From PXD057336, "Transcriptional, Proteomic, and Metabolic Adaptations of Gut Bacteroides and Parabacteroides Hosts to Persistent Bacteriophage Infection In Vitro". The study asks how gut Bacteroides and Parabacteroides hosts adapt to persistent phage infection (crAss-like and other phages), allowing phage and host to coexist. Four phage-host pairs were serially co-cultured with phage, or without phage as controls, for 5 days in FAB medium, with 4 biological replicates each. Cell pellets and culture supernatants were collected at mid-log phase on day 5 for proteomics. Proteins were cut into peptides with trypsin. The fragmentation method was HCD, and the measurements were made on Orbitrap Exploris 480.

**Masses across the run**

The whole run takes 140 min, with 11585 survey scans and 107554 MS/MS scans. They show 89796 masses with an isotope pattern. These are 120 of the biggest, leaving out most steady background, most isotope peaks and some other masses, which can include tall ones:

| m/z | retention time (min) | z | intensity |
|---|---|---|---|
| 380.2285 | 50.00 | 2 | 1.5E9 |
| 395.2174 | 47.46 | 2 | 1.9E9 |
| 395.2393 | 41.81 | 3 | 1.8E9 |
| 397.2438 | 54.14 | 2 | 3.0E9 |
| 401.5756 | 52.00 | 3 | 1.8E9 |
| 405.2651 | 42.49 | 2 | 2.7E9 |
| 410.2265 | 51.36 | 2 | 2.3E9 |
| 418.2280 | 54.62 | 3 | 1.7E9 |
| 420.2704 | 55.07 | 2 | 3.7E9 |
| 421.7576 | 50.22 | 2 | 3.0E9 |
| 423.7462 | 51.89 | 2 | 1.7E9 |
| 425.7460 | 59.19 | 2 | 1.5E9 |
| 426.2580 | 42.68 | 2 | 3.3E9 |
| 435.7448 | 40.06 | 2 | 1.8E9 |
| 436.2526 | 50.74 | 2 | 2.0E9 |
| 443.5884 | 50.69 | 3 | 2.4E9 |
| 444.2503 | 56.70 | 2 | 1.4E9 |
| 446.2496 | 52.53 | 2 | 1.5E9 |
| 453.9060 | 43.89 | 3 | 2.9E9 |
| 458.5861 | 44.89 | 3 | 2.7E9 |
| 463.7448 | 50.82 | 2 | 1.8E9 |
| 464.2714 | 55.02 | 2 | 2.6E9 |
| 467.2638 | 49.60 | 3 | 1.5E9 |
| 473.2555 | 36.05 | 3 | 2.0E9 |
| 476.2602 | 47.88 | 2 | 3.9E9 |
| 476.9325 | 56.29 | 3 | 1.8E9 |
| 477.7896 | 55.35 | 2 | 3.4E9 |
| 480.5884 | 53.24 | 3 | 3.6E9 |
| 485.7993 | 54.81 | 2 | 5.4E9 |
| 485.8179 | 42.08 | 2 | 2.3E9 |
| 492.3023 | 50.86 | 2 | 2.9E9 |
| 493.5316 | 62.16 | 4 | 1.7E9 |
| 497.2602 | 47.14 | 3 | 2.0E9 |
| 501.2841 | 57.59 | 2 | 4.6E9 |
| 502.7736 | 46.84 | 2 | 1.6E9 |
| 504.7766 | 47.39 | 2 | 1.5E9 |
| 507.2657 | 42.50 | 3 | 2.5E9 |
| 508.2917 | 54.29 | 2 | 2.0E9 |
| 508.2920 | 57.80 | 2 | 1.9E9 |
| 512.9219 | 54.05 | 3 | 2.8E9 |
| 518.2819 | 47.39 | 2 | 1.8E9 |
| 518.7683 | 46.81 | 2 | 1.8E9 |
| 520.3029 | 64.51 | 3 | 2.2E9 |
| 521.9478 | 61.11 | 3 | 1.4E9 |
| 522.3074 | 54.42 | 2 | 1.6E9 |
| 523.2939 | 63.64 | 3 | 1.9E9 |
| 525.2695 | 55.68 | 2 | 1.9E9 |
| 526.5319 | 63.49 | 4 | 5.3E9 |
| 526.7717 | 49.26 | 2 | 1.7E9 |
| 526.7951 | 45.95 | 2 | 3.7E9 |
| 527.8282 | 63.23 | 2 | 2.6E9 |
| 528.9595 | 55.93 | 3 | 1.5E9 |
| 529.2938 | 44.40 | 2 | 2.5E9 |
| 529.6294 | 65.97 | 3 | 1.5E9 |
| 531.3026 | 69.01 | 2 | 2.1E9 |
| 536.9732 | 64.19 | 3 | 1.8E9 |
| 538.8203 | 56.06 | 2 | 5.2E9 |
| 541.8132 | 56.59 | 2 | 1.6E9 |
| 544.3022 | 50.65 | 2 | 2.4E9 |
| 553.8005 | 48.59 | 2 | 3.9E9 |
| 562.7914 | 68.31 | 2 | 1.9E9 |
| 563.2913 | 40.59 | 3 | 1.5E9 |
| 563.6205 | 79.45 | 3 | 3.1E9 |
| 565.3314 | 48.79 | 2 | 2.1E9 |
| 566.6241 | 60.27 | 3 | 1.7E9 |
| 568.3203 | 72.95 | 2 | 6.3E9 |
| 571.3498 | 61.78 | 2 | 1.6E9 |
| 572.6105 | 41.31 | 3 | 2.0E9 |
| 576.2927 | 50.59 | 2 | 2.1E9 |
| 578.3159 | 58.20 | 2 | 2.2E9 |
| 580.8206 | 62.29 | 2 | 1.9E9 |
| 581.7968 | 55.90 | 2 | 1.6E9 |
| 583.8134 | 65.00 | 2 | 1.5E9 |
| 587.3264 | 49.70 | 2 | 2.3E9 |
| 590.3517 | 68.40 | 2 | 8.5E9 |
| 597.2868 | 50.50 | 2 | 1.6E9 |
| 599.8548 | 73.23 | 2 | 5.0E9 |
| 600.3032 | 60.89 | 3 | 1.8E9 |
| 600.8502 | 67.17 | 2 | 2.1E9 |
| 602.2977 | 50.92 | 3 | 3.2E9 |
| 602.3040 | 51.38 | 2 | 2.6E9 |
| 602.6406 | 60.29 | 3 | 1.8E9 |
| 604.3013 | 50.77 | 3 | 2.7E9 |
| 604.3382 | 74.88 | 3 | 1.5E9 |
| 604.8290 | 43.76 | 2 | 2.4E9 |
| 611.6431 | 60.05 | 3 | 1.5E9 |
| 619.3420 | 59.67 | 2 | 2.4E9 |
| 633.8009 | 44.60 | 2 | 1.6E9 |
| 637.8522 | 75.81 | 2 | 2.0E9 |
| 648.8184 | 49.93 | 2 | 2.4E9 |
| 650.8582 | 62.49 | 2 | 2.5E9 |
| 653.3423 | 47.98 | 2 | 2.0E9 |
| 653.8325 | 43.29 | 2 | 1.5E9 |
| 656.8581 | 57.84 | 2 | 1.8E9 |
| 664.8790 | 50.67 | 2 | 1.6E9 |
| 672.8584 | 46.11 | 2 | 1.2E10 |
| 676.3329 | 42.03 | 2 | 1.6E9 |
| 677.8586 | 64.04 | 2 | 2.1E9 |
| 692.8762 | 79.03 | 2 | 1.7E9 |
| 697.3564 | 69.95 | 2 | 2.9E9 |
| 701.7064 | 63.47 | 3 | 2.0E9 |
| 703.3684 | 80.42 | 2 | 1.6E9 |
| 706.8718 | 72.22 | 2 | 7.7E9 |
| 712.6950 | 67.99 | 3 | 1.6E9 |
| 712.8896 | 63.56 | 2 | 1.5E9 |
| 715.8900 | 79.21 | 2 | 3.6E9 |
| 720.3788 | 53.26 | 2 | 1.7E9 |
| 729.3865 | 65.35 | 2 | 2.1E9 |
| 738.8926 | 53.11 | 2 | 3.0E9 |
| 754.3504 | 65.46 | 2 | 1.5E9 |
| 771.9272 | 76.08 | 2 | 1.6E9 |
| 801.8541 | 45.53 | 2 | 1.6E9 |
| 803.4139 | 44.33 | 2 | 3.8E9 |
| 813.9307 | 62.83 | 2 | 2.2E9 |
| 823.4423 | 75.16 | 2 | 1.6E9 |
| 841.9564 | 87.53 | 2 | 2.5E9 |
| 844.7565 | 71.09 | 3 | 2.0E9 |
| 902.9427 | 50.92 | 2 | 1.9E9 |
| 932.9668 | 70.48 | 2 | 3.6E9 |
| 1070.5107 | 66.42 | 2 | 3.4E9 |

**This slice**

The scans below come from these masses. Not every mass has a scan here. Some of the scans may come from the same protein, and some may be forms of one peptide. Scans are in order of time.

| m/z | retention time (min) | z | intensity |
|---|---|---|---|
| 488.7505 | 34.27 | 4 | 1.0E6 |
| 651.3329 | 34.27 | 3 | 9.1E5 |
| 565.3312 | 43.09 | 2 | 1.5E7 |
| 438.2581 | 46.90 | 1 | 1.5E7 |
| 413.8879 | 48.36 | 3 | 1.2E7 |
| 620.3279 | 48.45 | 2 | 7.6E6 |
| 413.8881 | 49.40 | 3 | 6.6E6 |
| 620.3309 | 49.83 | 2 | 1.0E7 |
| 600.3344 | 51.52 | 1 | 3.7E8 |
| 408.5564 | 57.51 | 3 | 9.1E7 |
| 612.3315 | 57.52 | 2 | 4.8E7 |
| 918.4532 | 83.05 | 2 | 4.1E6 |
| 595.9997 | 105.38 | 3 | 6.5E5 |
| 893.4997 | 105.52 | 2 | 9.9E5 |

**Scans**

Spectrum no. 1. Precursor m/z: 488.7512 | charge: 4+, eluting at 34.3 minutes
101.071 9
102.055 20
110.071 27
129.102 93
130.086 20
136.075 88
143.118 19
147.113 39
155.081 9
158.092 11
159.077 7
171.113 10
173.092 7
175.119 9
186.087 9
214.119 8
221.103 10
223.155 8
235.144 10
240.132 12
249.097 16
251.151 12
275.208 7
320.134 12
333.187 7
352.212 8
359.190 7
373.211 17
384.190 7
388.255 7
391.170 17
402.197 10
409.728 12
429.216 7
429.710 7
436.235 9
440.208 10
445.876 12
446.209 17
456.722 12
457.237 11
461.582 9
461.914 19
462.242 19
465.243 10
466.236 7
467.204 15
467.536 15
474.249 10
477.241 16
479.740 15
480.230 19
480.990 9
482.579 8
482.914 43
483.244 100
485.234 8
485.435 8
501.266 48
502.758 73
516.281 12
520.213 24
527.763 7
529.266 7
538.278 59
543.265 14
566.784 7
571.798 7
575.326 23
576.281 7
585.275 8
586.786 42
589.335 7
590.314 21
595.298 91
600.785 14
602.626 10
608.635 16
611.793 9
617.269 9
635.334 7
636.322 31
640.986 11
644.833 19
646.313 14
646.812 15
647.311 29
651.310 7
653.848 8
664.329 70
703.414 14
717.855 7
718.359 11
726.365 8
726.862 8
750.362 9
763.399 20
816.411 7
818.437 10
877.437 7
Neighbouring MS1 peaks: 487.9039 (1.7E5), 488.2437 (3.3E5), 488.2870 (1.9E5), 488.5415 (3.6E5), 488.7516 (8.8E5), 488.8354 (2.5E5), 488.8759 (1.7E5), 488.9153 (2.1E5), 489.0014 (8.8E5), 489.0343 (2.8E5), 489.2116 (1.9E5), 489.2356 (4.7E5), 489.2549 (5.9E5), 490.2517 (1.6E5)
Interpreted peaks: y1 +K (147.113); y2 +K (275.208); y8++ (502.758); y10++ +AG (566.784); y11++ +G (595.298); y12++ +V (644.833); b6 (664.329); b7 +V (763.399); b17+++ (602.626); y1-H2O (129.102); y1-NH3 (130.086); y11-NH3++ (586.786); y12-NH3++ (636.322); b6-NH3 (647.311); b10-NH3++ (466.236); int GAG (186.087); immonium E (102.055); immonium Y (136.075)
Match: AATYRTVGAGEDWEGLKK
Confidence: 90%
From: Outer membrane protein and related peptidoglycan-associated (Lipo)proteins (ERS852380_01921, A0A8D9P0J5, Parabacteroides distasonis)

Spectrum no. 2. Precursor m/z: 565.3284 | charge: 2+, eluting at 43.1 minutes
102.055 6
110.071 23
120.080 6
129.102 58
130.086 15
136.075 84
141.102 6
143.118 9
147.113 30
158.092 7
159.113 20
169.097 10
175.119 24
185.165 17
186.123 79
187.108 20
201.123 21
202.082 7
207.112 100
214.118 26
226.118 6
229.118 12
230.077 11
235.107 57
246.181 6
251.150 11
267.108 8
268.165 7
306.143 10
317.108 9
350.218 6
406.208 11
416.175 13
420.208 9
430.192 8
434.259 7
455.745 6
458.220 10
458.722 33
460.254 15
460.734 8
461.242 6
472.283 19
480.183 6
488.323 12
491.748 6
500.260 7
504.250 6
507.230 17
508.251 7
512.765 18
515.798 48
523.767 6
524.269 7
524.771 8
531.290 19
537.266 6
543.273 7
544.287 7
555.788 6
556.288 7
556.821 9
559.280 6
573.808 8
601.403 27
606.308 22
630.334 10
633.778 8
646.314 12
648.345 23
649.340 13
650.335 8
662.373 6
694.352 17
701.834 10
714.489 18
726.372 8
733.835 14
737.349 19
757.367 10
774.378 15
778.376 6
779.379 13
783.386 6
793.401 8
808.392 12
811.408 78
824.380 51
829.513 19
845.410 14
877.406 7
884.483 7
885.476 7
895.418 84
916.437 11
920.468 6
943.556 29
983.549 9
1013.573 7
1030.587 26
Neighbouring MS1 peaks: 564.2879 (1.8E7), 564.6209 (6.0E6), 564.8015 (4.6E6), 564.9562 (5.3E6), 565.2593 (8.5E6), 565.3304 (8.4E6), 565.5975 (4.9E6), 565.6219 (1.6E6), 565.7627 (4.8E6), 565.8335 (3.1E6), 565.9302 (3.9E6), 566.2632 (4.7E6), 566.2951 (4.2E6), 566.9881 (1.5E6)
Interpreted peaks: y1 +K (147.113); y2 +V (246.181); y4 +NK (488.323); y5 +I (601.403); y6 +I (714.489); y7 +D (829.513); y8 +N (943.556); y8++ (472.283); y9 +S (1030.587); y9++ (515.798); b2 +VS (187.108); b4 +ND (416.175); b8 (884.483); b9 +V (983.549); y1-H2O (129.102); y1-NH3 (130.086); b2-H2O (169.097); a2 (159.113); precursor-NH3++ (556.821); int SND (317.108); int SNDI (430.192)
Match: VSNDIINKVK
Confidence: 90%
From: GMP synthase [glutamine-hydrolyzing] (guaA, A0A414LBZ7, Bacteroides intestinalis)
Further peaks fit a co-eluting peptide: AYASMVSSADK [z=2] - b2 (235.107); b3 (306.143); y4 (420.208); y6 (606.308); y7 (737.349); y8 (824.380); y9 (895.418)

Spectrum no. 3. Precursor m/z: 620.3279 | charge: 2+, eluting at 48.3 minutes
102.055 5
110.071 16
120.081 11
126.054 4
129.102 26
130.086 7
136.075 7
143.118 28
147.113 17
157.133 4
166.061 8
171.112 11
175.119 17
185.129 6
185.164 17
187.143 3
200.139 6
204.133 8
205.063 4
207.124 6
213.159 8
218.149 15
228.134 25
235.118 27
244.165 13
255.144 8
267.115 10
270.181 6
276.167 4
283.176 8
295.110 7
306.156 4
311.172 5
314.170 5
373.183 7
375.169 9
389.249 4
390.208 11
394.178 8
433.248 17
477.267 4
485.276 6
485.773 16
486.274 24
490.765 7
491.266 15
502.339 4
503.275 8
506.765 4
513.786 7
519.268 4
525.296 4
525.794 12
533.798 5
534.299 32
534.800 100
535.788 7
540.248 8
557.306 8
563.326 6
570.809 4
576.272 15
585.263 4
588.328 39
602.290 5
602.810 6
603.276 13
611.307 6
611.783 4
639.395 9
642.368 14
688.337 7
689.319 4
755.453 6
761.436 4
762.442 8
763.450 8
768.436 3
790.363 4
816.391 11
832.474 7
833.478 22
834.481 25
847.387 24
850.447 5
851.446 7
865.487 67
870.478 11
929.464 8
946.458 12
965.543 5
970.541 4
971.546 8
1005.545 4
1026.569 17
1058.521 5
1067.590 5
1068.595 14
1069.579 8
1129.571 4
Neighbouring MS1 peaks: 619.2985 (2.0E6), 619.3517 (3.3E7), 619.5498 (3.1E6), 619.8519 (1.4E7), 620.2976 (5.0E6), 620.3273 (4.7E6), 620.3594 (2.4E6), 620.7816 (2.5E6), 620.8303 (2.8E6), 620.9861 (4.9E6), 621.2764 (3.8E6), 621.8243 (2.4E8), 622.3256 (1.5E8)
Interpreted peaks: y1 +R (175.119); y2 +T (276.167); y3 +I (389.249); y4 +L (502.339); y5 +H (639.395); y6 +E (768.436); y7 +P (865.487); y7++ (433.248); y8++ +M(+15.99) (506.765); b2 +GL (171.112); b3 +G (228.134); b4 +M(+15.99) (375.169); y9-CH4SO (1005.545); b4-CH4SO (311.172); a2 (143.118); a3 (200.139); precursor-CH4SO++ (588.328); immonium E (102.055); immonium H (110.071)
Match: GLGM(+15.99)PEHLITR
Confidence: 99%
From: GMP synthase [glutamine-hydrolyzing] (guaA, A0A414LBZ7, Bacteroides intestinalis)
Further peaks fit a co-eluting peptide: IVGVDLPQNKR [z=2] - b2 (213.159); b3 (270.181); y5 (642.368); y6 (755.453); y7 (870.478); y9 (1026.569)

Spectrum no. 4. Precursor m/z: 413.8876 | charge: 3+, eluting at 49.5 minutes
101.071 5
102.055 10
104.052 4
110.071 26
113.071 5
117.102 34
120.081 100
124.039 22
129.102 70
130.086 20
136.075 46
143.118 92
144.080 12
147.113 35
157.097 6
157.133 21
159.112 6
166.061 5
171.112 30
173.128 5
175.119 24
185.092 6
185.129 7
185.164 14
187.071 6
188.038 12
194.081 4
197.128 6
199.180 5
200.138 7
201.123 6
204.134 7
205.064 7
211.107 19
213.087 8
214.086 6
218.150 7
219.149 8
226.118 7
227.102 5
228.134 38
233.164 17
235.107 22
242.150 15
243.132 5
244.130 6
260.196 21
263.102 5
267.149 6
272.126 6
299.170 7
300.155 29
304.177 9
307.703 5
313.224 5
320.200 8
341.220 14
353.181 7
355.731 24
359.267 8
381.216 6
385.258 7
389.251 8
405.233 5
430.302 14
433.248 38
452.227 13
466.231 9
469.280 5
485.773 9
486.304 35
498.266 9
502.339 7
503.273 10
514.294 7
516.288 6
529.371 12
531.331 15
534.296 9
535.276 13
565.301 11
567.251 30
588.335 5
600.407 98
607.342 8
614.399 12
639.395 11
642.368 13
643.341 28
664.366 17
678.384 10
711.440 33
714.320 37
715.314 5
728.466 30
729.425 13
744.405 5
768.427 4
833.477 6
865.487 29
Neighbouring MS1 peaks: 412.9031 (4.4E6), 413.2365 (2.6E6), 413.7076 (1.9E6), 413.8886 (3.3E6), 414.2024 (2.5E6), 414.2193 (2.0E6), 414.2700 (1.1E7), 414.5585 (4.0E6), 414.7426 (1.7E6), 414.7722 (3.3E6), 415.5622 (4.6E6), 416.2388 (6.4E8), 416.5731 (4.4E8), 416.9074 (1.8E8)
The same neutral mass as scan 3, in a different charge state. Recurring here: scan 3's b3, y1, y3, y4, y5, y6, y7 and y7++.
Interpreted peaks: y1 +R (175.119); y3 +IT (389.251); y4 +L (502.339); y5 +H (639.395); y5++ (320.200); y6 +E (768.427); y7 +P (865.487); y7++ (433.248); y9++ +GM(+15.99) (535.276); b2 +GL (171.112); b3 +G (228.134); y9-CH4SO++ (503.273); a2 (143.118); a3 (200.138); immonium E (102.055); immonium M (104.052); immonium H (110.071)
Match: GLGM(+15.99)PEHLITR
Confidence: 99%
From: GMP synthase [glutamine-hydrolyzing] (guaA, A0A414LBZ7, Bacteroides intestinalis)

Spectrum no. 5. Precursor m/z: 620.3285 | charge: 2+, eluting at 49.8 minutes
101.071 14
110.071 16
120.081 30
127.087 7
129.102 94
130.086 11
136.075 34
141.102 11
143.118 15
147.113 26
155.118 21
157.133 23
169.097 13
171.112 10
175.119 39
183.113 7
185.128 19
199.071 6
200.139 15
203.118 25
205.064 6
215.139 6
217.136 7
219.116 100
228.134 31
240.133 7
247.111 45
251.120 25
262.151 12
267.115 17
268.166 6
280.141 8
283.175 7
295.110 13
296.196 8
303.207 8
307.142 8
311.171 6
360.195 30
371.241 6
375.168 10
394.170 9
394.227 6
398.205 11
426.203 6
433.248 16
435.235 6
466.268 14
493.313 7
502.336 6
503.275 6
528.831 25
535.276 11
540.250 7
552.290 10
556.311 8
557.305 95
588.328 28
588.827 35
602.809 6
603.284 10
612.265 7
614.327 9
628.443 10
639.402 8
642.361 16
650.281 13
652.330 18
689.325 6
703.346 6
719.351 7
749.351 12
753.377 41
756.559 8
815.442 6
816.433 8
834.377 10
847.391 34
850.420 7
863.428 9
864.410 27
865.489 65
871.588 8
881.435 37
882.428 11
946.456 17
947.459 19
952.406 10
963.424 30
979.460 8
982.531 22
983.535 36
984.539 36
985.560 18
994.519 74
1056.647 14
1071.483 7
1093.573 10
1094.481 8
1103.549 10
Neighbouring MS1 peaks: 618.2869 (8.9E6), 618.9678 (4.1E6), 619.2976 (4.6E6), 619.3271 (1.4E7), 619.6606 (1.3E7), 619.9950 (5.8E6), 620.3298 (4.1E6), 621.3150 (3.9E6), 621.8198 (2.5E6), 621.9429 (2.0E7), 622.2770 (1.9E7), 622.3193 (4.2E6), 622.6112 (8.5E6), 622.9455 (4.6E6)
Same precursor as scan 3. The peaks in common include that scan's b2, b3, b4, y1, y4, y5, y7 and y7++.
Interpreted peaks: y1 +R (175.119); y4 +LIT (502.336); y5 +H (639.402); y7 +PE (865.489); y7++ (433.248); y9++ +GM(+15.99) (535.276); b2 +GL (171.112); b3 +G (228.134); b4 +M(+15.99) (375.168); b8++ (426.203); y3-H2O (371.241); y8-H2O (994.519); y9-CH4SO++ (503.275); b4-CH4SO (311.171); a2 (143.118); a3 (200.139); precursor-CH4SO++ (588.328); immonium H (110.071); precursor-CH4SO++ iso1 (588.827)
Match: GLGM(+15.99)PEHLITR
Confidence: 99%
From: GMP synthase [glutamine-hydrolyzing] (guaA, A0A414LBZ7, Bacteroides intestinalis)

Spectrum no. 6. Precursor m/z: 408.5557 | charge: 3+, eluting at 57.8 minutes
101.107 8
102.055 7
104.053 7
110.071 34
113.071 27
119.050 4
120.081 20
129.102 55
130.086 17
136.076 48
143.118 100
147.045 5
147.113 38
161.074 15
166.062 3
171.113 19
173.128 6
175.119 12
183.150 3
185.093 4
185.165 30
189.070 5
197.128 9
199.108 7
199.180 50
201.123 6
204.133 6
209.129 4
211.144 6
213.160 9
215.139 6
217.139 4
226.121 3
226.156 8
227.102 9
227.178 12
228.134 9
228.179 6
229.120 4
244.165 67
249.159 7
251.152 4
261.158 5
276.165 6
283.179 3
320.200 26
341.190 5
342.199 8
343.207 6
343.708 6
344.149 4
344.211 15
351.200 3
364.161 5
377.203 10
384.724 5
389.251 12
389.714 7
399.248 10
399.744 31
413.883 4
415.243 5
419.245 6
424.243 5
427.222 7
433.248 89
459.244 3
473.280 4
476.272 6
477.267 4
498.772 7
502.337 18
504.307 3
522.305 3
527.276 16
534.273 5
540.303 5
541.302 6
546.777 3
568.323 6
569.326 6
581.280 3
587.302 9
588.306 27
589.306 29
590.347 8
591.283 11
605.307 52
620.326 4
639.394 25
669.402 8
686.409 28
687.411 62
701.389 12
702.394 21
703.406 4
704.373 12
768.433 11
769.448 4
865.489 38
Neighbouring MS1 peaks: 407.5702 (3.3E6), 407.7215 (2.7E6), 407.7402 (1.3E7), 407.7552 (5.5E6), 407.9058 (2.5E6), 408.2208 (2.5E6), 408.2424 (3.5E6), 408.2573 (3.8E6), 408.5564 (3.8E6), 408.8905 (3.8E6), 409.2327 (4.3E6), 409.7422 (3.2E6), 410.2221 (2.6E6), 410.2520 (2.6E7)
Against scan 4, the neutral mass is about 16.00 Da lighter. The peaks in common include that scan's y1, y3, y4, y5, y5++, y6, y7 and y7++. Moved by the same mass, divided by the ion's charge: that scan's y9++ to 527.276.
Interpreted peaks: y1 +R (175.119); y2 +T (276.165); y3 +I (389.251); y4 +L (502.337); y5 +H (639.394); y5++ (320.200); y6 +E (768.433); y6++ (384.724); y7 +P (865.489); y7++ (433.248); y8++ +M (498.772); y9++ +G (527.276); b2 +GL (171.113); b3 +G (228.134); y7-H2O++ (424.243); a2 (143.118); int PEH (364.161); immonium E (102.055); immonium M (104.053); immonium H (110.071)
Match: GLGMPEHLITR
Confidence: 99%
From: GMP synthase [glutamine-hydrolyzing] (guaA, A0A414LBZ7, Bacteroides intestinalis)

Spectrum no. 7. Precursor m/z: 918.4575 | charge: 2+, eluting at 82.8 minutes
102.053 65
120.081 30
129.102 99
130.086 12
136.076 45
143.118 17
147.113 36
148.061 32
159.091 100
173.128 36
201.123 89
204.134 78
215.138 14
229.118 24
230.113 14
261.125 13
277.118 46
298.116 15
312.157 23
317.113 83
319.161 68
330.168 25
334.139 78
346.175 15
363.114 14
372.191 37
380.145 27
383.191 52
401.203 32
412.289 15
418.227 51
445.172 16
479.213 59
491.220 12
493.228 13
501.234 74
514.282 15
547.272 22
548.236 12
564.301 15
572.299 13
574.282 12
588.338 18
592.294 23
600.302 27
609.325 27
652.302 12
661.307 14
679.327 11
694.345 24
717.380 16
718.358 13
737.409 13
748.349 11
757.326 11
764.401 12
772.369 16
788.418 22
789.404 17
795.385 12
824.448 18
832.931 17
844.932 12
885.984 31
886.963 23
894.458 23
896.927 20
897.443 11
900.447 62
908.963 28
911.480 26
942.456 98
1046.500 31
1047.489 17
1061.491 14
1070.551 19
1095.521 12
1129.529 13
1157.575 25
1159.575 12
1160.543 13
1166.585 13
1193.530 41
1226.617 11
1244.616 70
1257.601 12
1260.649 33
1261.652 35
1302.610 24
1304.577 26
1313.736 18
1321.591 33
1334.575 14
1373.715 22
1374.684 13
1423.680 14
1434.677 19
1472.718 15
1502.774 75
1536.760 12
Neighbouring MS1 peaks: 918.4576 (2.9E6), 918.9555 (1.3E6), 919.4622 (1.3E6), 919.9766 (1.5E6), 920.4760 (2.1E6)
Interpreted peaks: y1 +E (148.061); y2 +W (334.139); y6 (748.349); y8 +PP (942.456); y9 +K (1070.551); y10 +S (1157.575); y11 +S (1244.616); y13 +DI (1472.718); b2 +VT (201.123); b4 +YD (479.213); b5 +I (592.294); b6 +S (679.327); b8 +SK (894.458); b12 (1260.649); b13 +I (1373.715); b14 +E (1502.774); b15++ +W (844.932); y3-H2O (445.172); y11-H2O (1226.617); b3-H2O (346.175); b5-H2O (574.282); a2 (173.128); a5 (564.301); int TYD (380.145); int TYDI (493.228); int PPATIE (609.325); immonium Y (136.076); immonium W (159.091); b12 iso1 (1261.652)
Match: VTYDISSKPPATIEWE
Confidence: 99%
From: GMP synthase [glutamine-hydrolyzing] (guaA, A0A414LBZ7, Bacteroides intestinalis)

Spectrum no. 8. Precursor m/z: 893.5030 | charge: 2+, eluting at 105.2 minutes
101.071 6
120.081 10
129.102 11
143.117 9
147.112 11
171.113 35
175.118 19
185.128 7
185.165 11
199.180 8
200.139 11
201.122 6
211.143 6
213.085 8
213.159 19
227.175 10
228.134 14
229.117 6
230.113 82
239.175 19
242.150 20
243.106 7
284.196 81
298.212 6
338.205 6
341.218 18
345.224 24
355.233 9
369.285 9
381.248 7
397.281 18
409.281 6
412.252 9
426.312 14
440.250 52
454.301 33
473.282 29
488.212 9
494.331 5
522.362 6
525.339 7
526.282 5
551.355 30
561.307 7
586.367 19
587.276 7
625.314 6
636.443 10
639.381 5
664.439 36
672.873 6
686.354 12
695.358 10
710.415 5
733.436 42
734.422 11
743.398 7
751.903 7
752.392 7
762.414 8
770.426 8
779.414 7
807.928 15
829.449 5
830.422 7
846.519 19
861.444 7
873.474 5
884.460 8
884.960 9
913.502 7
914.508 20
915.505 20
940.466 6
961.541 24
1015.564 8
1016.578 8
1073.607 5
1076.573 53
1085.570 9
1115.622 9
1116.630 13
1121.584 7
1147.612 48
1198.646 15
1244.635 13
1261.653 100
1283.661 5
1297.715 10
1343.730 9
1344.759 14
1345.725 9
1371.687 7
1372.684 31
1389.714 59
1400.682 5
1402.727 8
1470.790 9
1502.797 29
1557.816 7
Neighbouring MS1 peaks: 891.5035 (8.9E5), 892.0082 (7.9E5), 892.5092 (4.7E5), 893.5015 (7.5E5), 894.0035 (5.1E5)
Interpreted peaks: y1 +R (175.118); y3 +GL (345.224); y4 +Q (473.282); y5 +I (586.367); y6 +F (733.436); y7 +I (846.519); y8 +D (961.541); y9 +D (1076.573); y10 +A (1147.612); y11 +N (1261.653); y12 +Q (1389.714); y12++ (695.358); y13 +L (1502.797); y13++ (751.903); b2 +VA (171.113); b3 +I (284.196); b4 +L (397.281); b5 +Q (525.339); b6 +N (639.381); b7 +A (710.415); b9 +DD (940.466); y11-NH3 (1244.635); y12-NH3 (1372.684); y12-H2O++ (686.354); a2 (143.117); a4 (369.285); int AI (185.128); int IL-CO (199.180); int DI-CO (201.122); int IL (227.175); int DI (229.117); int LQ (242.150); int QN (243.106); int AIL (298.212); int ILQ (355.233); immonium Q (101.071); immonium F (120.081)
Match: VAILQNADDIFIQGLR
Confidence: 90%
From: GMP synthase [glutamine-hydrolyzing] (guaA, A0A414LBZ7, Bacteroides intestinalis)

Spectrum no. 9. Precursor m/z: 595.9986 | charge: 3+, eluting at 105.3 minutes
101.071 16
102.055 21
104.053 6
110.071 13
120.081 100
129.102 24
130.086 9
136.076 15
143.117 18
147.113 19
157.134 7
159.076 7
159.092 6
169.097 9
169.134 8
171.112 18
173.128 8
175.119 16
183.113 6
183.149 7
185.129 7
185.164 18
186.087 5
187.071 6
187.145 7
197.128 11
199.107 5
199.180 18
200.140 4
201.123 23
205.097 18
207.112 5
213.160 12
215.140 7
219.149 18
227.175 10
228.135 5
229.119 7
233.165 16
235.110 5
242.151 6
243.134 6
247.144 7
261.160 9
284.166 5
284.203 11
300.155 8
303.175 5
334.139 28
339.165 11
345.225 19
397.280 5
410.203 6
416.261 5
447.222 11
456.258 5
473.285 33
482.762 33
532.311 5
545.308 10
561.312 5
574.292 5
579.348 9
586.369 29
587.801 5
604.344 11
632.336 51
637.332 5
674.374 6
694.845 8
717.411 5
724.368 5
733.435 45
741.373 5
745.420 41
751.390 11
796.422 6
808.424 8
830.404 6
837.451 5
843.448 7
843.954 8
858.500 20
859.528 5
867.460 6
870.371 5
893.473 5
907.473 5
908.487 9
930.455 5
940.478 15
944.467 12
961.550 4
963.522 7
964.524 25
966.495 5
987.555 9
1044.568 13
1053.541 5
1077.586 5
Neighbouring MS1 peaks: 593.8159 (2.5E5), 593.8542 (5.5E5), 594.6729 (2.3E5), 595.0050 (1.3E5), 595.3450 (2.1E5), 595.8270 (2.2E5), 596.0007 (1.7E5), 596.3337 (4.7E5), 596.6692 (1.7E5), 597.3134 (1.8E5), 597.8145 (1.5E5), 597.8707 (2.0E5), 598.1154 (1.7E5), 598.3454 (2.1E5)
The same neutral mass as scan 8, at another charge and at about the same time. Shared peaks include that scan's b4, b9, y1, y3, y4, y5, y6 and y8.
Interpreted peaks: y1 +R (175.119); y3 +GL (345.225); y4 +Q (473.285); y5 +I (586.369); y6 +F (733.435); y8 +DI (961.550); y15++ (843.954); b2 +VA (171.112); b4 +IL (397.280); b9 (940.478); y4-NH3 (456.258); b8-NH3 (808.424); a2 (143.117); immonium Q (101.071); immonium F (120.081)
Match: VAILQNADDIFIQGLR
Confidence: 99%
From: GMP synthase [glutamine-hydrolyzing] (guaA, A0A414LBZ7, Bacteroides intestinalis)

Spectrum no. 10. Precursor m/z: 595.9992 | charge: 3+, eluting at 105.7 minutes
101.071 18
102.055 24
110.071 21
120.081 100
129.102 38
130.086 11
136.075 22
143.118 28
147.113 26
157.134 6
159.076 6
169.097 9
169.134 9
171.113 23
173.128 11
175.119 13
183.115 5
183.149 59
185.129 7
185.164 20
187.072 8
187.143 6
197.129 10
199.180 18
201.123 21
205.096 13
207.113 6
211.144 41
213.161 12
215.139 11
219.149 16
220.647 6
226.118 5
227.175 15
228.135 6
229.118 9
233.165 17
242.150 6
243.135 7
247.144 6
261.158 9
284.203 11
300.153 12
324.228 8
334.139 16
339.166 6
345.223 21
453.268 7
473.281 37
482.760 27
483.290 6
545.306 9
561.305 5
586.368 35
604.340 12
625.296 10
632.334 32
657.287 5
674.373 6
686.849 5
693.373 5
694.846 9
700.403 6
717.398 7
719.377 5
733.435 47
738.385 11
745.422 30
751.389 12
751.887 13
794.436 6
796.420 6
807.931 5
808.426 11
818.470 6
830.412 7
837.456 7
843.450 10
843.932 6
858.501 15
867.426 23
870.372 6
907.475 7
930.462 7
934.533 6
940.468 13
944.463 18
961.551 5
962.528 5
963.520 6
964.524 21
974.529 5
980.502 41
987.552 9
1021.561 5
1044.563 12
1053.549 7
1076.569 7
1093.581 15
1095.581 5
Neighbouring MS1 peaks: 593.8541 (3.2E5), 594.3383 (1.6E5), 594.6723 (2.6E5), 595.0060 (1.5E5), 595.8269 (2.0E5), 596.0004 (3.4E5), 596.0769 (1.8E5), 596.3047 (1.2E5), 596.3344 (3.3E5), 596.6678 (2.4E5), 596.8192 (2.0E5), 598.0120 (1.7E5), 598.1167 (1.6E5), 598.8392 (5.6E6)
Same precursor as scan 9 and at about the same time. The peaks in common include that scan's b2, b9, y1, y3, y4, y5, y6 and y8.
Interpreted peaks: y1 +R (175.119); y3 +GL (345.223); y4 +Q (473.281); y5 +I (586.368); y6 +F (733.435); y8 +DI (961.551); y9 +D (1076.569); y13++ (751.887); b2 +VA (171.113); b9 (940.468); b10 +I (1053.549); y12-NH3++ (686.849); b8-NH3 (808.426); a2 (143.118); immonium Q (101.071); immonium F (120.081)
Match: VAILQNADDIFIQGLR
Confidence: 99%
From: GMP synthase [glutamine-hydrolyzing] (guaA, A0A414LBZ7, Bacteroides intestinalis)

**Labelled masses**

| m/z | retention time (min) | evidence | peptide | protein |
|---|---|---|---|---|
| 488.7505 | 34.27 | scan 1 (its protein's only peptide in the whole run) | AATYRTVGAGEDWEGLKK | Outer membrane protein and related peptidoglycan-associated (Lipo)proteins (A0A8D9P0J5) (rests on one peptide) |
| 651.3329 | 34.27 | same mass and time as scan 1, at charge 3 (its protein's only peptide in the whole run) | AATYRTVGAGEDWEGLKK | Outer membrane protein and related peptidoglycan-associated (Lipo)proteins (A0A8D9P0J5) (rests on one peptide) |
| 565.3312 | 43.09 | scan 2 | VSNDIINKVK | guaA |
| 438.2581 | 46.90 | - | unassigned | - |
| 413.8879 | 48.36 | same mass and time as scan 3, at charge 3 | GLGM(+15.99)PEHLITR | guaA |
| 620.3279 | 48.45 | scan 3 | GLGM(+15.99)PEHLITR | guaA |
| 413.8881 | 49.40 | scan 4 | GLGM(+15.99)PEHLITR | guaA |
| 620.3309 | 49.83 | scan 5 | GLGM(+15.99)PEHLITR | guaA |
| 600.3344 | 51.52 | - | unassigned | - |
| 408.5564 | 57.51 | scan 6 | GLGMPEHLITR | guaA |
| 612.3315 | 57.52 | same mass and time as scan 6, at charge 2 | GLGMPEHLITR | guaA |
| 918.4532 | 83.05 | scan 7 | VTYDISSKPPATIEWE | guaA |
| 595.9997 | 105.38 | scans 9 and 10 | VAILQNADDIFIQGLR | guaA |
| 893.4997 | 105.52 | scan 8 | VAILQNADDIFIQGLR | guaA |

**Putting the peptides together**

- Scans 2, 3, 4, 5, 6, 7, 8, 9 and 10: 4 peptides of GMP synthase [glutamine-hydrolyzing] (guaA, A0A414LBZ7, Bacteroides intestinalis). These scans cover residues 372-382, 403-418, 488-497 and 502-517 of its 517 residues.